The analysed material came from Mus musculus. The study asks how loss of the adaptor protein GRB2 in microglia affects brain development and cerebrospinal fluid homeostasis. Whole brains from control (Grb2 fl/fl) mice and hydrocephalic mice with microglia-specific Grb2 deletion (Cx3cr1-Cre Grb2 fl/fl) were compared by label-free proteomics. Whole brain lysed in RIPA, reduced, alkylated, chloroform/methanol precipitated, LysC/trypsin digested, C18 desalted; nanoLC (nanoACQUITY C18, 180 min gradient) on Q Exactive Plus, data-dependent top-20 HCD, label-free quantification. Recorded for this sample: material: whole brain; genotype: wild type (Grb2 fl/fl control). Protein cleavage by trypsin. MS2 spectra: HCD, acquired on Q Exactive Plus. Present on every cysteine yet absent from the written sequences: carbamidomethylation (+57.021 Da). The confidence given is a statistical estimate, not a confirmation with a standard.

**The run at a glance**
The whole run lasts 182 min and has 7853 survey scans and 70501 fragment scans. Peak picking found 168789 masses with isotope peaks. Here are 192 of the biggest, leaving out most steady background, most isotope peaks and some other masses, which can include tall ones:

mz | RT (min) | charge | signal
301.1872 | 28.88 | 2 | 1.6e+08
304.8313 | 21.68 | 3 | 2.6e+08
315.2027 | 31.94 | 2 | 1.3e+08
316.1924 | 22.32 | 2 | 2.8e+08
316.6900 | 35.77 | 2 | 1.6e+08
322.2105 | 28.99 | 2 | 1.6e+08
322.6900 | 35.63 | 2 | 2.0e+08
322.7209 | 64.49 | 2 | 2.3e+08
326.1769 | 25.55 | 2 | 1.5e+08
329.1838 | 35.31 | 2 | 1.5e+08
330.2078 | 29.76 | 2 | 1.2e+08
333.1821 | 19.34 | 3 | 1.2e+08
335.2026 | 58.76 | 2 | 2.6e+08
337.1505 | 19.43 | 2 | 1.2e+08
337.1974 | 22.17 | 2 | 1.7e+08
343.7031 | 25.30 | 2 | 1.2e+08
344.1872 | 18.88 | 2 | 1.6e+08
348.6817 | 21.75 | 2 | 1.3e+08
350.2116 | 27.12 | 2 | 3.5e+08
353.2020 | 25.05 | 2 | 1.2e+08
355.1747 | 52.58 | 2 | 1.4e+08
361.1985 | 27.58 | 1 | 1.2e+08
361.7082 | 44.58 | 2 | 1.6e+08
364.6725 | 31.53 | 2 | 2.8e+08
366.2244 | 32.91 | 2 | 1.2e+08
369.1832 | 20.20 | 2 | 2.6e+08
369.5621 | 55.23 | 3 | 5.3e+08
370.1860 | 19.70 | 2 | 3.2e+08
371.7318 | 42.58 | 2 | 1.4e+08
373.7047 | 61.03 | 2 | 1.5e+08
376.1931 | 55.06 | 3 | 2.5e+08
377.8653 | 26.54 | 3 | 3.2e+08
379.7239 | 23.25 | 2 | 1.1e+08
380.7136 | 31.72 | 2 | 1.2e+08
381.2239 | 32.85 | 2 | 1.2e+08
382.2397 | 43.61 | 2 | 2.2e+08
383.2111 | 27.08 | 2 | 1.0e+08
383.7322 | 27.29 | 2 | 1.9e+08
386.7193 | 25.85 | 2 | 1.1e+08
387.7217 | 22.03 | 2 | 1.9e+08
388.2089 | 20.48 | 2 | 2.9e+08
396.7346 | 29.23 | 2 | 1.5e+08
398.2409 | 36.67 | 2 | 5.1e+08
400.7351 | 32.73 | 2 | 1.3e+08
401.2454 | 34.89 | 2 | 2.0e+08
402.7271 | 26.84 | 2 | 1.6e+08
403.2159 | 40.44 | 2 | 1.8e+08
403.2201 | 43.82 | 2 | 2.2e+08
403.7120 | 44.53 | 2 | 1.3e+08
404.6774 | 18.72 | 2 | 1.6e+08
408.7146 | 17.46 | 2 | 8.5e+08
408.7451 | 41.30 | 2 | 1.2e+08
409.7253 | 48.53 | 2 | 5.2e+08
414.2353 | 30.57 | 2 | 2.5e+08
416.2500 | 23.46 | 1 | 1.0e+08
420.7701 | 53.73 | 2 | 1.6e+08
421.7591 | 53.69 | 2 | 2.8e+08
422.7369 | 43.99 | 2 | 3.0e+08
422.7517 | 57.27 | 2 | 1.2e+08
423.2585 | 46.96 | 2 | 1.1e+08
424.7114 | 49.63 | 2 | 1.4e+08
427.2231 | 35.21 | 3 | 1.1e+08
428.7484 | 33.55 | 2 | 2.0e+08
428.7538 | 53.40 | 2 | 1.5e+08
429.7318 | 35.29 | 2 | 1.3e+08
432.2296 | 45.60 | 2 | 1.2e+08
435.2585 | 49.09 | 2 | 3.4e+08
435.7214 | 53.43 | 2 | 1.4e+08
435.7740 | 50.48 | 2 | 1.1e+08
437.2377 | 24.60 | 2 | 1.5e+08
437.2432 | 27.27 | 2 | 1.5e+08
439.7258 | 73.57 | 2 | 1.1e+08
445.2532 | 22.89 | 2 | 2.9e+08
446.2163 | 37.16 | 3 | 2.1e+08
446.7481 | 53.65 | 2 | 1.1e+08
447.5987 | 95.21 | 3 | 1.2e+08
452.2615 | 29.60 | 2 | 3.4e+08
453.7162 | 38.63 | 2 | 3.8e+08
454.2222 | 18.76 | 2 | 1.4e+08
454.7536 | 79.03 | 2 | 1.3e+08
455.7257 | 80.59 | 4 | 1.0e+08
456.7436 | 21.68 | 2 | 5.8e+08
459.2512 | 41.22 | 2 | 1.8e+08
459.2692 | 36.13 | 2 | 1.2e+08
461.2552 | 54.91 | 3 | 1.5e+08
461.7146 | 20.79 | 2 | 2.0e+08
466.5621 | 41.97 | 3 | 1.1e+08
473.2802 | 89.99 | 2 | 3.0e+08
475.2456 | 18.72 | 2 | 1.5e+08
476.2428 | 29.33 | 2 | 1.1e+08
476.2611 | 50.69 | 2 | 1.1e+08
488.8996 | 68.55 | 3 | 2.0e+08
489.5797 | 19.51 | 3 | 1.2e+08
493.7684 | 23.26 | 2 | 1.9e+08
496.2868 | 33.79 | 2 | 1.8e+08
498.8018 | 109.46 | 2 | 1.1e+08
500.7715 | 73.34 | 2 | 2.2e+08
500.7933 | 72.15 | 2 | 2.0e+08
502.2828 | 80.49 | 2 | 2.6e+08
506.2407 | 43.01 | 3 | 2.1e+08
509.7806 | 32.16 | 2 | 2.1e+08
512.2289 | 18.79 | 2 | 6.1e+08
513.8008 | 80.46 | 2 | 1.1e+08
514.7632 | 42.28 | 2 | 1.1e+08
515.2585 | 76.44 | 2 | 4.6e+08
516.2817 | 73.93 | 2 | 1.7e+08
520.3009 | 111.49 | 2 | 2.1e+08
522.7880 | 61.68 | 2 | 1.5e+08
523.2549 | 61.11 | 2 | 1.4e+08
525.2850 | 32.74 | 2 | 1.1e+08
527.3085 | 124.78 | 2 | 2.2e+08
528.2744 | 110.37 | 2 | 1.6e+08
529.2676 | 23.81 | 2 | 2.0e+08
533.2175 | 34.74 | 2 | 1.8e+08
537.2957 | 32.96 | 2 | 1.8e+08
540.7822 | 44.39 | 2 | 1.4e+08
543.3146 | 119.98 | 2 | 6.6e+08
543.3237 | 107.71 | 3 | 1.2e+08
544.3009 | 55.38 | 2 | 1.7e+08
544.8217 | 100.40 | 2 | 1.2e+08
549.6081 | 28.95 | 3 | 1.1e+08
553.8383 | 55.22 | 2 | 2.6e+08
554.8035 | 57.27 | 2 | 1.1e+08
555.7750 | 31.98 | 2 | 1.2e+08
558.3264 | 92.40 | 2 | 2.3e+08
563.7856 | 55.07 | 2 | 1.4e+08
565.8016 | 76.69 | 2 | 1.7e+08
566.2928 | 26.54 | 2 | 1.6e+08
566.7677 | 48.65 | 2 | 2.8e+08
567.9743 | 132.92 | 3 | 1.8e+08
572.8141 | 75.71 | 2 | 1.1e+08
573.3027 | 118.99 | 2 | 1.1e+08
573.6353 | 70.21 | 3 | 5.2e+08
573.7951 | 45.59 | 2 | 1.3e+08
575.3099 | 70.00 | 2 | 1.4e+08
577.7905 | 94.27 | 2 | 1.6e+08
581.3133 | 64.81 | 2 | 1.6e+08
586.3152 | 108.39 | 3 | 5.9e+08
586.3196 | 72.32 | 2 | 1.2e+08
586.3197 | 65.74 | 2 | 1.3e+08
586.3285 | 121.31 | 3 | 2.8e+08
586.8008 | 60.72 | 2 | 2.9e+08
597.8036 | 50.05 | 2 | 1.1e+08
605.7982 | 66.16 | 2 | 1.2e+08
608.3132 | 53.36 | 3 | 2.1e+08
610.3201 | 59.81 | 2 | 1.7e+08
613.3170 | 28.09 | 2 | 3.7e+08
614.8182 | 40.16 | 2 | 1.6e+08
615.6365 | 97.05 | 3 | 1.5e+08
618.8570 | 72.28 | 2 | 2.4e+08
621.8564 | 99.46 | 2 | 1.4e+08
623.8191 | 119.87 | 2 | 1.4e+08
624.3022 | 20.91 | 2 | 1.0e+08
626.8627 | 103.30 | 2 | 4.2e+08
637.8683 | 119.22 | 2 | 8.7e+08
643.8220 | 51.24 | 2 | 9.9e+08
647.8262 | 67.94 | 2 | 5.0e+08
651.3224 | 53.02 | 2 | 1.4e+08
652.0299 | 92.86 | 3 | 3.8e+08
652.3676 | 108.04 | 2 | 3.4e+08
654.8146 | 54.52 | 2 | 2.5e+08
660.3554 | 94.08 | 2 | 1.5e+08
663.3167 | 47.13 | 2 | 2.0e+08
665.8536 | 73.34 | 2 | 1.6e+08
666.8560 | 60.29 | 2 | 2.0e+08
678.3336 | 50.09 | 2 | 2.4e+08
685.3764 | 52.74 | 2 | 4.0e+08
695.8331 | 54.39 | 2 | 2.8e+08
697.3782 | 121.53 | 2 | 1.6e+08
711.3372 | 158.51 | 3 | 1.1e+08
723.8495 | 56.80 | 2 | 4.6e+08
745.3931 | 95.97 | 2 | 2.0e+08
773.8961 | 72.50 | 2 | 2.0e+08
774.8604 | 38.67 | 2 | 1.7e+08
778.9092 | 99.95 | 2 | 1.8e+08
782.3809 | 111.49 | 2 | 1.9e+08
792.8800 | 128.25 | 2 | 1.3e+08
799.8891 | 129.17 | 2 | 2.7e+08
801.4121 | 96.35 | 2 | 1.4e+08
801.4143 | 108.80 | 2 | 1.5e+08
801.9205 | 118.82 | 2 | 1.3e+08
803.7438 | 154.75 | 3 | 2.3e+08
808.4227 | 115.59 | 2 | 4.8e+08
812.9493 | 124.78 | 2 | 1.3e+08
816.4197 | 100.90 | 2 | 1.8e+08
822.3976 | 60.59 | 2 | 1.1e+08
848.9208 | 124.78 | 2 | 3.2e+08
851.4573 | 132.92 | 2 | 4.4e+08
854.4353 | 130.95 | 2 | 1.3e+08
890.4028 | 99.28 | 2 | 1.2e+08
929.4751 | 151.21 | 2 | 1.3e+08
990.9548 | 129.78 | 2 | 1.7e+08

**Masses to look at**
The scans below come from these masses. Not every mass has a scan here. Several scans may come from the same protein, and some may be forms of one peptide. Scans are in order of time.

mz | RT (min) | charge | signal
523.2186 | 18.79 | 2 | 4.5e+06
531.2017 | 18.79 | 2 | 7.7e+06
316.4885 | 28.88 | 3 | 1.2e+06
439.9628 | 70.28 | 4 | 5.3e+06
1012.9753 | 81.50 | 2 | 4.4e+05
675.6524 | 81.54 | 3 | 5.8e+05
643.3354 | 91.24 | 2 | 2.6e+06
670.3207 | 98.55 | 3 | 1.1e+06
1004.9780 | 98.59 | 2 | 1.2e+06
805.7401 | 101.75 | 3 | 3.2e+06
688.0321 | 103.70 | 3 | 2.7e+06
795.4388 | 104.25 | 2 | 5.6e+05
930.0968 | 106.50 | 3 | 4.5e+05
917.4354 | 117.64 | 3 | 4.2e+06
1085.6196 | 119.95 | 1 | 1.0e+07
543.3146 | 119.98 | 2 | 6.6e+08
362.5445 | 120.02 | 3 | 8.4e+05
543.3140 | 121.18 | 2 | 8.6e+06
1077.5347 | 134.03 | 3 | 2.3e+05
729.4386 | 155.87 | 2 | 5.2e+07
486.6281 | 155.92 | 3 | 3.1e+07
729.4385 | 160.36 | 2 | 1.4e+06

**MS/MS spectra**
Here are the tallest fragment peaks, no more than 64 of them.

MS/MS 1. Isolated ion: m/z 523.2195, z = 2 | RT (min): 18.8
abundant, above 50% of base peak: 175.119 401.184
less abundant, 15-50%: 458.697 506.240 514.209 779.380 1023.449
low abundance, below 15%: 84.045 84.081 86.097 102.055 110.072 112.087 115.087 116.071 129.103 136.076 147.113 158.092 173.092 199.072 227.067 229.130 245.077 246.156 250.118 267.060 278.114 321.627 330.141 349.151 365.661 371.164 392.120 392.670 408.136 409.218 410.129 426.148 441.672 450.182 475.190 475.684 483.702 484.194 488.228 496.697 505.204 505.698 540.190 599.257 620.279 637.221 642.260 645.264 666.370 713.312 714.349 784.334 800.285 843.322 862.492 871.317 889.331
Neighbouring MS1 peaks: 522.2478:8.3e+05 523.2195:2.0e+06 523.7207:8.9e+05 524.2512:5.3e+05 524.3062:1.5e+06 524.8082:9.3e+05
What it could be: no peptide assigned

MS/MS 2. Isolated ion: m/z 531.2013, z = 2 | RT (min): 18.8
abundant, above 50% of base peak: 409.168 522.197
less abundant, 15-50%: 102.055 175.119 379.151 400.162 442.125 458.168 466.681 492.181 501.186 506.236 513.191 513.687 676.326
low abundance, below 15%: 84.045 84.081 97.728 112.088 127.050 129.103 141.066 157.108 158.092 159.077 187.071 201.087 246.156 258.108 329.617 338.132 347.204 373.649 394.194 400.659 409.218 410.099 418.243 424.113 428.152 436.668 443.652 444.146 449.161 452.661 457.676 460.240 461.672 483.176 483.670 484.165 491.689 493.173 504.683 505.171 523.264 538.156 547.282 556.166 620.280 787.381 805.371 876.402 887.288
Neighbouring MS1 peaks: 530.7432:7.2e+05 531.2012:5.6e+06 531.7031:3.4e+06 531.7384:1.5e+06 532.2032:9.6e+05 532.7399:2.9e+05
What it could be: not identified

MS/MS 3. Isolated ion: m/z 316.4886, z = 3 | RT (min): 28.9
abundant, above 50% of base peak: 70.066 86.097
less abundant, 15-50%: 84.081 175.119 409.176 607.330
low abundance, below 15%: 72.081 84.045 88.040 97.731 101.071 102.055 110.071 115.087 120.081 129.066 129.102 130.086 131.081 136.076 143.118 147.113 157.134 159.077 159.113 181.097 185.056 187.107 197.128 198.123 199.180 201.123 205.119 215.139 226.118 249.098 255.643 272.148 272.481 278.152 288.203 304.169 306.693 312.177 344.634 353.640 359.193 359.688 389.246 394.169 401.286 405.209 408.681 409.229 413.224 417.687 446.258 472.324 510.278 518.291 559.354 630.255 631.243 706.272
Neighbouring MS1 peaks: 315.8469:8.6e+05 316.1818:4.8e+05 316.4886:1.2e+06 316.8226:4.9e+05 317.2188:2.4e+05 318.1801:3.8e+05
What it could be: unknown

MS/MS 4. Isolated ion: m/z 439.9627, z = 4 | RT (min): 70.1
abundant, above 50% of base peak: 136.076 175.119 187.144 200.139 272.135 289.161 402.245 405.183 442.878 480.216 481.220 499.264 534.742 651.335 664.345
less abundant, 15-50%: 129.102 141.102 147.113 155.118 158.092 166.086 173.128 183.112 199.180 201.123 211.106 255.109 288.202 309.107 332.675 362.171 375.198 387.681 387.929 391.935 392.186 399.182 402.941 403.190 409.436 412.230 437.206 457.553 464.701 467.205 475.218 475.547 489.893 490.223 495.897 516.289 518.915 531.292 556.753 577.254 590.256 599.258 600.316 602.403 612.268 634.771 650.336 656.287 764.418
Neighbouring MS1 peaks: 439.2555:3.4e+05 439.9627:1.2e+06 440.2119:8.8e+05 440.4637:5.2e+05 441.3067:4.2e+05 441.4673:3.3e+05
What it could be:
  NLDIERPTYTNLNR plus a calcium ion in place of two protons (+37.947 Da), site not determined (prob. 40%)
From: Tubulin alpha-1A chain (Tuba1a, P68369) (or a close relative), if the peptide is right
Annotated peaks: 175.12 -> y1 | 289.16 -> y2 | 402.25 -> y3 | 516.29 -> y4 | 158.09 -> y1-NH3 | 272.14 -> y2-NH3 | 499.26 -> y4-NH3 | 600.32 -> y5-NH3 | 211.11 -> b2-NH3 | 480.22 -> b8-H2O^2 | 612.27 -> b10-H2O^2 | 200.14 -> a2 | 362.17 -> PTY internal | 136.08 -> imm. Y

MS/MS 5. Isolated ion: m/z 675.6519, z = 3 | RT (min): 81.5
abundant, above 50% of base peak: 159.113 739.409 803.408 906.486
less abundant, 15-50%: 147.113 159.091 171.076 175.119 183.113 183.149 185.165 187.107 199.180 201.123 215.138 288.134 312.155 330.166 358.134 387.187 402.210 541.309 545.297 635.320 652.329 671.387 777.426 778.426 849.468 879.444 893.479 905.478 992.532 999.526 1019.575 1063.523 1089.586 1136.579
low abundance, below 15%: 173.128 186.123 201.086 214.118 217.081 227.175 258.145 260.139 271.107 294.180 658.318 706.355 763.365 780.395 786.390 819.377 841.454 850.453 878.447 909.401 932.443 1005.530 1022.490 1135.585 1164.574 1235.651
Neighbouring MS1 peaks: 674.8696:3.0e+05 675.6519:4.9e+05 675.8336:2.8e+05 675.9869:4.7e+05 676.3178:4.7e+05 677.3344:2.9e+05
What it could be:
  SVAEITNACFEPANQM[Oxidation]VK (prob. 99%)
From: Tubulin alpha-1A chain (Tuba1a, P68369) (or a close relative)
Annotated peaks: 147.11 -> y1 | 635.32 -> y5 | 706.36 -> y6 | 803.41 -> y7 | 402.21 -> y7^2 | 932.44 -> y8 | 187.11 -> b2 | 258.15 -> b3 | 387.19 -> b4 | 739.41 -> y7-CH4SO | 159.11 -> a2

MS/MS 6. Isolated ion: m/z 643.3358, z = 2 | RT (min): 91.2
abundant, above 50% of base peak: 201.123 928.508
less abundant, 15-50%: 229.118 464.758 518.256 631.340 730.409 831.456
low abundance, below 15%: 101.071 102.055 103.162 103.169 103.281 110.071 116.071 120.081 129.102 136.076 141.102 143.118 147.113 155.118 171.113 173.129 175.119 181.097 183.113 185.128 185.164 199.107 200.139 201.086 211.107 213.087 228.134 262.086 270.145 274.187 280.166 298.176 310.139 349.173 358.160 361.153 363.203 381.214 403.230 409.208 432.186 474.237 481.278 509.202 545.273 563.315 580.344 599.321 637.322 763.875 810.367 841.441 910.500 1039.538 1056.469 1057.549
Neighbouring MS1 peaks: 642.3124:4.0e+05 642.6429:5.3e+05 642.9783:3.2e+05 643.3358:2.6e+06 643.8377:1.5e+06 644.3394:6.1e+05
What it could be:
  DLEPTVIDEVR (prob. 99%)
From: Tubulin alpha-1A chain (Tuba1a, P68369) (or a close relative)
Annotated peaks: 175.12 -> y1 | 274.19 -> y2 | 403.23 -> y3 | 518.26 -> y4 | 631.34 -> y5 | 730.41 -> y6 | 831.46 -> y7 | 928.51 -> y8 | 464.76 -> y8^2 | 1057.55 -> y9 | 229.12 -> b2 | 358.16 -> b3 | 910.50 -> y8-H2O | 1039.54 -> y9-H2O | 211.11 -> b2-H2O | 637.32 -> b6-H2O | 201.12 -> a2 | 171.11 -> PT-CO internal | 181.10 -> PT-H2O internal | 199.11 -> PT internal | 280.17 -> PTV-H2O internal | 298.18 -> PTV internal | 102.06 -> imm. E

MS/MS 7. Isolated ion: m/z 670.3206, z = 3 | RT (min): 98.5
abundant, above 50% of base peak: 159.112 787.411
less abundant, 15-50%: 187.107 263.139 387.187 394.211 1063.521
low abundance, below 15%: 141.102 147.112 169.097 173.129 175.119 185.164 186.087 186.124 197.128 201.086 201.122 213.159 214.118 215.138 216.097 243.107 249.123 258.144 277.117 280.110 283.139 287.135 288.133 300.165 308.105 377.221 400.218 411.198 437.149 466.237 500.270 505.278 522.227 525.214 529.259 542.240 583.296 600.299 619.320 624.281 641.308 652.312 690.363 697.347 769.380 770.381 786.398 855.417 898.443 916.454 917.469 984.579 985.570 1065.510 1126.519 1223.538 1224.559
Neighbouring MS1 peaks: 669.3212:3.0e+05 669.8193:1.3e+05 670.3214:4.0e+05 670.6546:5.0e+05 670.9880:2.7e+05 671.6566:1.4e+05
Relative to scan 5, the neutral mass is about 15.99 Da lighter. The peaks in common include scan 5's b2, b3, b4 and y1. Shifted by that mass, divided by the ion's charge: scan 5's y5 to 619.32, y6 to 690.36, y7 to 787.41, y7^2 to 394.21, y8 to 916.45.
What it could be:
  SVAEITNACFEPANQMVK (prob. 99%)
From: Tubulin alpha-1A chain (Tuba1a, P68369) (or a close relative)
Annotated peaks: 147.11 -> y1 | 377.22 -> y3 | 505.28 -> y4 | 619.32 -> y5 | 690.36 -> y6 | 787.41 -> y7 | 394.21 -> y7^2 | 916.45 -> y8 | 1063.52 -> y9 | 641.31 -> y17^3 | 187.11 -> b2 | 258.14 -> b3 | 387.19 -> b4 | 500.27 -> b5 | 786.40 -> b8 | 770.38 -> y7-NH3 | 898.44 -> y8-H2O | 169.10 -> b2-H2O | 697.35 -> b7-H2O | 159.11 -> a2 | 186.09 -> NA internal | 197.13 -> IT-H2O internal | 201.09 -> AE internal | 215.14 -> IT internal | 216.10 -> TN internal | 243.11 -> NQ internal | 249.12 -> FE-CO internal | 277.12 -> FE internal | 280.11 -> CF-CO internal | 283.14 -> PAN internal | 287.14 -> TNA internal | 308.11 -> CF internal | 400.22 -> ITNA internal | 411.20 -> PANQ internal | 437.15 -> CFE internal | 542.24 -> PANQM internal

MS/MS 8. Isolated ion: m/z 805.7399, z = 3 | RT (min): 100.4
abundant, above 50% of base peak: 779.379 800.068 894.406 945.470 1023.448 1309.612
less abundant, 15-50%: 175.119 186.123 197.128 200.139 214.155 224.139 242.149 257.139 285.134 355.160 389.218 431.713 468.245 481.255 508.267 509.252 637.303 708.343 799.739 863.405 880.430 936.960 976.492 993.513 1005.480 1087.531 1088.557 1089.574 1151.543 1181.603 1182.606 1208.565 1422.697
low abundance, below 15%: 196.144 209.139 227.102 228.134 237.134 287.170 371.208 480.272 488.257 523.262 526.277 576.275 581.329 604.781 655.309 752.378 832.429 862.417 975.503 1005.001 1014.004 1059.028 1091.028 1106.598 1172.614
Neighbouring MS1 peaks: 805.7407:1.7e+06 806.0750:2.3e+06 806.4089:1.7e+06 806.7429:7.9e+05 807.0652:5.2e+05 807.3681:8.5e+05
What it could be:
  QLFHPEQLITGKEDAANNYAR (prob. 99%)
From: Tubulin alpha-1A chain (Tuba1a, P68369) (or a close relative)
Annotated peaks: 175.12 -> y1 | 523.26 -> y4 | 637.30 -> y5 | 708.34 -> y6 | 779.38 -> y7 | 894.41 -> y8 | 1023.45 -> y9 | 1151.54 -> y10 | 576.28 -> y10^2 | 1208.57 -> y11 | 604.78 -> y11^2 | 1309.61 -> y12 | 655.31 -> y12^2 | 1422.70 -> y13 | 832.43 -> y15^2 | 945.47 -> y17^2 | 1014.00 -> y18^2 | 1087.53 -> y19^2 | 242.15 -> b2 | 389.22 -> b3 | 526.28 -> b4 | 752.38 -> b6 | 880.43 -> b7 | 993.51 -> b8 | 1106.60 -> b9 | 936.96 -> y17-NH3^2 | 1005.00 -> y18-H2O^2 | 1005.48 -> y18-NH3^2 | 224.14 -> b2-H2O | 371.21 -> b3-H2O | 508.27 -> b4-H2O | 509.25 -> b4-NH3 | 862.42 -> b7-H2O | 863.41 -> b7-NH3 | 431.71 -> b7-H2O^2 | 975.50 -> b8-H2O | 976.49 -> b8-NH3 | 488.26 -> b8-H2O^2 | 1089.57 -> b9-NH3 | 214.16 -> a2 | 799.74 -> parent-H2O^3 | 800.07 -> parent-NH3^3 | 186.12 -> GK internal | 227.10 -> PE internal | 257.14 -> FH-CO internal | 285.13 -> FH internal | 287.17 -> TGK internal | 355.16 -> PEQ internal | 468.25 -> PEQL internal | 581.33 -> PEQLI internal

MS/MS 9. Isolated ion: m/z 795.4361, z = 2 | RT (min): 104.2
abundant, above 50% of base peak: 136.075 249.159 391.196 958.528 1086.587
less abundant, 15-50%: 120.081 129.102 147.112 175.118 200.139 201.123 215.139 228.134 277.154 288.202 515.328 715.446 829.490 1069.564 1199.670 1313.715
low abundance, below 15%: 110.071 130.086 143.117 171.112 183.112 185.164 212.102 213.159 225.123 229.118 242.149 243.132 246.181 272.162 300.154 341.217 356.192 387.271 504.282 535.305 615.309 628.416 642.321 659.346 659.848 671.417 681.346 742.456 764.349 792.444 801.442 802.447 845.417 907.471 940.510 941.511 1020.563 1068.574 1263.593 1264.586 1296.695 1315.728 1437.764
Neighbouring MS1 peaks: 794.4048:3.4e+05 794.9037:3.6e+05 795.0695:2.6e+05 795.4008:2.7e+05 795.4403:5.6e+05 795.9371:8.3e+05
What it could be:
  YLNLQENSIQVIR (prob. 99%)
From: Leucine-rich repeat-containing protein 4B (Lrrc4b, P0C192)
Annotated peaks: 175.12 -> y1 | 288.20 -> y2 | 387.27 -> y3 | 515.33 -> y4 | 628.42 -> y5 | 715.45 -> y6 | 829.49 -> y7 | 958.53 -> y8 | 1086.59 -> y9 | 1199.67 -> y10 | 1313.72 -> y11 | 277.15 -> b2 | 391.20 -> b3 | 504.28 -> b4 | 940.51 -> y8-H2O | 941.51 -> y8-NH3 | 1068.57 -> y9-H2O | 1069.56 -> y9-NH3 | 1296.70 -> y11-NH3 | 615.31 -> b5-NH3 | 249.16 -> a2 | 183.11 -> SI-H2O internal | 185.16 -> VI-CO internal | 200.14 -> LN-CO internal | 201.12 -> SI internal | 213.16 -> VI internal | 228.13 -> LN internal | 242.15 -> LQ internal | 341.22 -> LNL internal | 356.19 -> NLQ internal | 136.08 -> imm. Y

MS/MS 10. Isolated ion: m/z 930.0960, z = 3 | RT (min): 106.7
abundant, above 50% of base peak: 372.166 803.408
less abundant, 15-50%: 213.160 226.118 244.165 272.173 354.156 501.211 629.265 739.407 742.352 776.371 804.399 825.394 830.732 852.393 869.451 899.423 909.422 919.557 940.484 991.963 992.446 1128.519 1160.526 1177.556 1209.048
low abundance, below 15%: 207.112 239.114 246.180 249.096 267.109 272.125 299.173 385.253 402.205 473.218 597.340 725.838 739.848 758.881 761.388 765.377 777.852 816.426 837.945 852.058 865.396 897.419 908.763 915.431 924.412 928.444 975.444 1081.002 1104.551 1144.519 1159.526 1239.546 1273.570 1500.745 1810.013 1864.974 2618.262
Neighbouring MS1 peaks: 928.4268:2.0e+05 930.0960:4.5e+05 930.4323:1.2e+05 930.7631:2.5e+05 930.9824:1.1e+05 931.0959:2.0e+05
What it could be:
  AYHEQLSVAEITNACFEPANQM[Oxidation]VK with a sodium ion in place of a proton (+21.982 Da); the site is not settled (prob. 40%)
From: Tubulin alpha-1A chain (Tuba1a, P68369) (or a close relative), if the peptide is right
Annotated peaks: 246.18 -> y2 | 803.41 -> y7 | 402.21 -> y7^2 | 1239.55 -> y10 | 1144.52 -> y20^2 | 1209.05 -> y21^2 | 852.06 -> y22^3 | 372.17 -> b3 | 501.21 -> b4 | 629.27 -> b5 | 742.35 -> b6 | 928.44 -> b8 | 739.85 -> b13^2 | 739.41 -> y7-CH4SO | 915.43 -> y8-NH3 | 354.16 -> b3-H2O | 207.11 -> a2 | 908.76 -> parent-CH4SO^3 | 924.41 -> parent-NH3^3 | 852.39 -> y22^3 13C

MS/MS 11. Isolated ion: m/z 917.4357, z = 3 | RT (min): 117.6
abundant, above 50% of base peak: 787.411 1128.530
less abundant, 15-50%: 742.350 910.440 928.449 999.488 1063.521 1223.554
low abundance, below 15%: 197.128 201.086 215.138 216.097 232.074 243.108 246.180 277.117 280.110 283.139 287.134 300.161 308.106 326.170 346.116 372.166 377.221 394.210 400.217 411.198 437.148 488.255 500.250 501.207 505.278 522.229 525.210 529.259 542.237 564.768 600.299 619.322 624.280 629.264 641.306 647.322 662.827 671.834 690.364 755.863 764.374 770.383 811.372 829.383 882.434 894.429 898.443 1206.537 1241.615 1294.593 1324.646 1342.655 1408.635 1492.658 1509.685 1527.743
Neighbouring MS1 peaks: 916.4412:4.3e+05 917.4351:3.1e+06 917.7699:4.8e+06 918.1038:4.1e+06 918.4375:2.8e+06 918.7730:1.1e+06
Compared with scan 7, the neutral mass is about 741.35 Da heavier. The peaks in common include scan 7's y3, y4, y5, y6, y7, y7^2 and y9. Shifted by that mass: scan 7's b2 to 928.45 (b8 here), b3 to 999.49 (b9 here), b4 to 1128.53 (b10 here), b5 to 1241.62 (b11 here), b8 to 1527.74 (b14 here).
What it could be:
  AYHEQLSVAEITNACFEPANQMVK (prob. 99%)
From: Tubulin alpha-1A chain (Tuba1a, P68369) (or a close relative)
Annotated peaks: 246.18 -> y2 | 377.22 -> y3 | 505.28 -> y4 | 619.32 -> y5 | 690.36 -> y6 | 787.41 -> y7 | 394.21 -> y7^2 | 1063.52 -> y9 | 1223.55 -> y10 | 1294.59 -> y11 | 1408.64 -> y12 | 1509.69 -> y13 | 372.17 -> b3 | 501.21 -> b4 | 629.26 -> b5 | 742.35 -> b6 | 829.38 -> b7 | 928.45 -> b8 | 999.49 -> b9 | 500.25 -> b9^2 | 1128.53 -> b10 | 564.77 -> b10^2 | 1241.62 -> b11 | 1342.66 -> b12 | 671.83 -> b12^2 | 1527.74 -> b14 | 764.37 -> b14^2 | 488.26 -> y4-NH3 | 770.38 -> y7-NH3 | 898.44 -> y8-H2O | 1206.54 -> y10-NH3 | 1492.66 -> y13-NH3 | 811.37 -> b7-H2O | 910.44 -> b8-H2O | 1324.65 -> b12-H2O | 662.83 -> b12-H2O^2 | 755.86 -> b14-NH3^2 | 197.13 -> IT-H2O internal | 201.09 -> AE internal | 215.14 -> IT internal | 216.10 -> TN internal | 232.07 -> AC internal | 243.11 -> NQ internal | 277.12 -> FE internal | 280.11 -> CF-CO internal | 283.14 -> PAN internal | 287.13 -> TNA internal | 308.11 -> CF internal | 346.12 -> NAC internal | 400.22 -> ITNA internal | 411.20 -> PANQ internal | 437.15 -> CFE internal | 542.24 -> PANQM internal | 641.31 -> PANQMV internal

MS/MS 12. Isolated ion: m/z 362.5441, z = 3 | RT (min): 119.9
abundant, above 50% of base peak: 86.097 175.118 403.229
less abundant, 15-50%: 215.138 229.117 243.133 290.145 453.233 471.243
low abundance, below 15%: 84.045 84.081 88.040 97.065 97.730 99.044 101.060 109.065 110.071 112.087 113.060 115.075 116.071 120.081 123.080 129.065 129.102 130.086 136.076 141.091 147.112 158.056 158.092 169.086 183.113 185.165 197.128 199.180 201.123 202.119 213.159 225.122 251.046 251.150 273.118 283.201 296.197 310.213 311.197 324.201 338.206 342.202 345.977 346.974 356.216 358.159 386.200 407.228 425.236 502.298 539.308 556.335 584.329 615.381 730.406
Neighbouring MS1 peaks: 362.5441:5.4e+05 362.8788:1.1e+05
What it could be:
  EIIDLVLDR (prob. 99%)
From: Tubulin alpha-1A chain (Tuba1a, P68369) (or a close relative)
Annotated peaks: 175.12 -> y1 | 290.15 -> y2 | 403.23 -> y3 | 202.12 -> y3^2 | 502.30 -> y4 | 615.38 -> y5 | 730.41 -> y6 | 243.13 -> b2 | 356.22 -> b3 | 471.24 -> b4 | 584.33 -> b5 | 158.09 -> y1-NH3 | 273.12 -> y2-NH3 | 386.20 -> y3-NH3 | 225.12 -> b2-H2O | 338.21 -> b3-H2O | 453.23 -> b4-H2O | 215.14 -> a2 | 556.34 -> a5 | 185.17 -> LV-CO internal | 201.12 -> ID-CO internal | 213.16 -> LV internal | 229.12 -> ID internal | 342.20 -> IID internal | 84.05 -> imm. E-H2O | 86.10 -> imm. L/I | 88.04 -> imm. D | 112.09 -> imm. R-NH3

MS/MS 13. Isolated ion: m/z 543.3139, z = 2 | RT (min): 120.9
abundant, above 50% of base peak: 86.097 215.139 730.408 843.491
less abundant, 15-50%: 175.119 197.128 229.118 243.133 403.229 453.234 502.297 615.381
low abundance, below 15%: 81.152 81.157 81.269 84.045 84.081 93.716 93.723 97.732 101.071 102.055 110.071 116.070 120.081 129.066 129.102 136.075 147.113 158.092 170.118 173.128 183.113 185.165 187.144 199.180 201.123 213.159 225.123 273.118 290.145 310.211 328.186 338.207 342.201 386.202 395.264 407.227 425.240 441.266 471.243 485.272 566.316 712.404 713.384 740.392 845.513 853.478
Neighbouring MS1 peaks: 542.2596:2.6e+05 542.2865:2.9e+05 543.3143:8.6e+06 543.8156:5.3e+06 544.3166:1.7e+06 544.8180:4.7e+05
Same neutral mass as scan 12, in a different charge state. Shared peaks include that scan's b2, b4, y1, y2, y3, y4, y5 and y6.
What it could be:
  EIIDLVLDR (prob. 99%)
From: Tubulin alpha-1A chain (Tuba1a, P68369) (or a close relative)
Annotated peaks: 175.12 -> y1 | 290.15 -> y2 | 403.23 -> y3 | 502.30 -> y4 | 615.38 -> y5 | 730.41 -> y6 | 843.49 -> y7 | 243.13 -> b2 | 471.24 -> b4 | 158.09 -> y1-NH3 | 273.12 -> y2-NH3 | 386.20 -> y3-NH3 | 485.27 -> y4-NH3 | 712.40 -> y6-H2O | 713.38 -> y6-NH3 | 225.12 -> b2-H2O | 338.21 -> b3-H2O | 453.23 -> b4-H2O | 566.32 -> b5-H2O | 102.06 -> a1 | 215.14 -> a2 | 185.17 -> LV-CO internal | 201.12 -> ID-CO internal | 213.16 -> LV internal | 229.12 -> ID internal | 328.19 -> DLV internal | 342.20 -> IID internal | 84.05 -> imm. E-H2O | 86.10 -> imm. L/I

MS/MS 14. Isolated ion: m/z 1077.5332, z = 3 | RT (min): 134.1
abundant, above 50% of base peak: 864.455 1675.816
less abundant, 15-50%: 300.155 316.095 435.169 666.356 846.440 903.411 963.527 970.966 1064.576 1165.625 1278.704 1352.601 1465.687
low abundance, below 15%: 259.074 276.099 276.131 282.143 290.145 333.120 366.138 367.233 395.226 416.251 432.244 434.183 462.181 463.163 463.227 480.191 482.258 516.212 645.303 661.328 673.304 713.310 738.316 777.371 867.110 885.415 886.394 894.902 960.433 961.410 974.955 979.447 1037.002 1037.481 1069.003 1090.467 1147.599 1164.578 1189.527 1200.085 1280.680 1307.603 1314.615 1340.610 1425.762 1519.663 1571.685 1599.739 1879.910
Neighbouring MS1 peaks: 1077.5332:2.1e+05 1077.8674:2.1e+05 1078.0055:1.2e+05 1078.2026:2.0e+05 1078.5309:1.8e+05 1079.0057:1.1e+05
What it could be:
  EGLLSM[Oxidation]ANAGPNTNGSQFFITTVPTPHLDGK (prob. 90%)
From: Peptidyl-prolyl cis-trans isomerase D (Ppid, Q9CR16)
Annotated peaks: 432.24 -> y4 | 666.36 -> y6 | 864.46 -> y8 | 963.53 -> y9 | 482.26 -> y9^2 | 1064.58 -> y10 | 1165.63 -> y11 | 1278.70 -> y12 | 1425.76 -> y13 | 1164.58 -> y22^2 | 1200.09 -> y23^2 | 300.16 -> b3 | 903.41 -> b9 | 960.43 -> b10 | 846.44 -> y8-H2O | 1147.60 -> y11-H2O | 282.14 -> b3-H2O | 395.23 -> b4-H2O | 885.42 -> b9-H2O | 886.39 -> b9-NH3 | 276.13 -> QF internal | 333.12 -> M[Oxidation]AN internal | 463.23 -> PHLD internal | 661.33 -> PTPHLD internal

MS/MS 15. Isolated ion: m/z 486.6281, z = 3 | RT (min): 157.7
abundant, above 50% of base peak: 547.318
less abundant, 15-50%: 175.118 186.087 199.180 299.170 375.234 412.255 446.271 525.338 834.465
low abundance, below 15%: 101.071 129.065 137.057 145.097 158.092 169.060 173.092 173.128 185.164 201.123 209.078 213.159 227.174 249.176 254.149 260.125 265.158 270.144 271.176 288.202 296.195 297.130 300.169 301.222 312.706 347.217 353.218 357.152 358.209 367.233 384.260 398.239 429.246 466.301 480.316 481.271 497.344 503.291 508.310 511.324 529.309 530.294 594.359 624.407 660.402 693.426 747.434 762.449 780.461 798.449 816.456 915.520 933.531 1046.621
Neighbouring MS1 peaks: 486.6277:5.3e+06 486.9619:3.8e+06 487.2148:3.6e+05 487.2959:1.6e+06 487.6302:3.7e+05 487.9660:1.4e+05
What it could be:
  LIGQIVSSITASLR (prob. 99%)
From: Tubulin alpha-1A chain (Tuba1a, P68369) (or a close relative)
Annotated peaks: 175.12 -> y1 | 288.20 -> y2 | 375.23 -> y3 | 446.27 -> y4 | 547.32 -> y5 | 660.40 -> y6 | 747.43 -> y7 | 834.47 -> y8 | 933.53 -> y9 | 1046.62 -> y10 | 227.17 -> b2 | 412.26 -> b4 | 525.34 -> b5 | 624.41 -> b6 | 158.09 -> y1-NH3 | 271.18 -> y2-NH3 | 358.21 -> y3-NH3 | 429.25 -> y4-NH3 | 529.31 -> y5-H2O | 530.29 -> y5-NH3 | 265.16 -> y5-H2O^2 | 816.46 -> y8-H2O | 915.52 -> y9-H2O | 508.31 -> b5-NH3 | 693.43 -> b7-H2O | 780.46 -> b8-H2O | 199.18 -> a2 | 384.26 -> a4 | 497.34 -> a5 | 145.10 -> TA-CO internal | 173.09 -> TA internal | 173.13 -> SI-CO internal | 185.16 -> IV-CO internal | 186.09 -> GQ internal | 201.12 -> SI internal | 213.16 -> IV internal | 260.13 -> TAS internal | 299.17 -> IGQ internal | 398.24 -> GQIV internal | 101.07 -> imm. Q

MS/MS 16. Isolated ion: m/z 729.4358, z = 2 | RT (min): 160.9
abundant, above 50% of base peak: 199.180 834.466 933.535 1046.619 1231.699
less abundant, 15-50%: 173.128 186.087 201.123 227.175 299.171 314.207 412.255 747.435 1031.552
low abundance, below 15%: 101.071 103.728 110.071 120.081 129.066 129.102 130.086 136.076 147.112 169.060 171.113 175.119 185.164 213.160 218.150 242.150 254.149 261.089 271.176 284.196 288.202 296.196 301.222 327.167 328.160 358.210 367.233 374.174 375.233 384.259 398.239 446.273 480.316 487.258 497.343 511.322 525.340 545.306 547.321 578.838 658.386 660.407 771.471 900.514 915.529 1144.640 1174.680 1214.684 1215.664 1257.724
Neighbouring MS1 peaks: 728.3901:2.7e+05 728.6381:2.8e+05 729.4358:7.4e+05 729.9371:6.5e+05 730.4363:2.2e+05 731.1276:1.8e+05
The same neutral mass as scan 15, at another charge, but 3 min later. Shared peaks include scan 15's y3, y4, y5, y6, y7, y8, y9 and y10.
What it could be:
  LIGQIVSSITASLR (prob. 99%)
From: Tubulin alpha-1A chain (Tuba1a, P68369) (or a close relative)
Annotated peaks: 175.12 -> y1 | 288.20 -> y2 | 375.23 -> y3 | 446.27 -> y4 | 547.32 -> y5 | 660.41 -> y6 | 747.44 -> y7 | 834.47 -> y8 | 933.54 -> y9 | 1046.62 -> y10 | 1174.68 -> y11 | 1231.70 -> y12 | 227.18 -> b2 | 284.20 -> b3 | 412.26 -> b4 | 525.34 -> b5 | 271.18 -> y2-NH3 | 358.21 -> y3-NH3 | 915.53 -> y9-H2O | 578.84 -> y11-H2O^2 | 199.18 -> a2 | 384.26 -> a4 | 497.34 -> a5 | 171.11 -> IG internal | 173.13 -> SI-CO internal | 185.16 -> IV-CO internal | 186.09 -> GQ internal | 201.12 -> SI internal | 213.16 -> IV internal | 242.15 -> QI internal | 299.17 -> IGQ internal | 398.24 -> GQIV internal | 101.07 -> imm. Q

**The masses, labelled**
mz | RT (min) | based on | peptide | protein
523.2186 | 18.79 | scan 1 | unknown | -
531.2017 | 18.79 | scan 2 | unknown | -
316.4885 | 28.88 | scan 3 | unknown | -
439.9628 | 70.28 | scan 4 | NLDIERPTYTNLNR with a calcium ion in place of two protons (+37.947 Da) (unlocalised) (only a guess) | Tuba1a (or a close relative), if the peptide is right
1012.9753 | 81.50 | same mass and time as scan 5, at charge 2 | SVAEITNACFEPANQM[Oxidation]VK | Tuba1a (or a close relative)
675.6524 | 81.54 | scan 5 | SVAEITNACFEPANQM[Oxidation]VK | Tuba1a (or a close relative)
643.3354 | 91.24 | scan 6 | DLEPTVIDEVR | Tuba1a (or a close relative)
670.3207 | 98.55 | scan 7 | SVAEITNACFEPANQMVK | Tuba1a (or a close relative)
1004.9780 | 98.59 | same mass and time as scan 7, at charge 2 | SVAEITNACFEPANQMVK | Tuba1a (or a close relative)
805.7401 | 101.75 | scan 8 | QLFHPEQLITGKEDAANNYAR | Tuba1a (or a close relative)
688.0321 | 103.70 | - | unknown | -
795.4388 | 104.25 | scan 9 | YLNLQENSIQVIR | Lrrc4b
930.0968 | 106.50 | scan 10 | AYHEQLSVAEITNACFEPANQM[Oxidation]VK and a sodium ion in place of a proton (+21.982 Da), position not fixed by the fragments (only a guess) | Tuba1a (or a close relative), if the peptide is right
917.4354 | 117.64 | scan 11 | AYHEQLSVAEITNACFEPANQMVK | Tuba1a (or a close relative)
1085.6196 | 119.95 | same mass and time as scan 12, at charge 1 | EIIDLVLDR | Tuba1a (or a close relative)
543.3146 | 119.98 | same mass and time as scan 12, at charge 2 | EIIDLVLDR | Tuba1a (or a close relative)
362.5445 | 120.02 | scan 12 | EIIDLVLDR | Tuba1a (or a close relative)
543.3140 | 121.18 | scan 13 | EIIDLVLDR | Tuba1a (or a close relative)
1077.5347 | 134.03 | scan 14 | EGLLSM[Oxidation]ANAGPNTNGSQFFITTVPTPHLDGK | Ppid
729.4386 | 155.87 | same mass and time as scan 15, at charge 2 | LIGQIVSSITASLR | Tuba1a (or a close relative)
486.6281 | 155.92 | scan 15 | LIGQIVSSITASLR | Tuba1a (or a close relative)
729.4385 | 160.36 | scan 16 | LIGQIVSSITASLR | Tuba1a (or a close relative)

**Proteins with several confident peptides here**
- Scans 5, 6, 7, 8, 11, 12, 13, 15 and 16: 6 peptides of Tubulin alpha-1A chain (Tuba1a, P68369). These scans cover residues 69-79, 85-105, 113-121, 230-243 and 281-304 of its 451 residues. Each could also come from a close relative. Scans 4 and 10 may belong here too.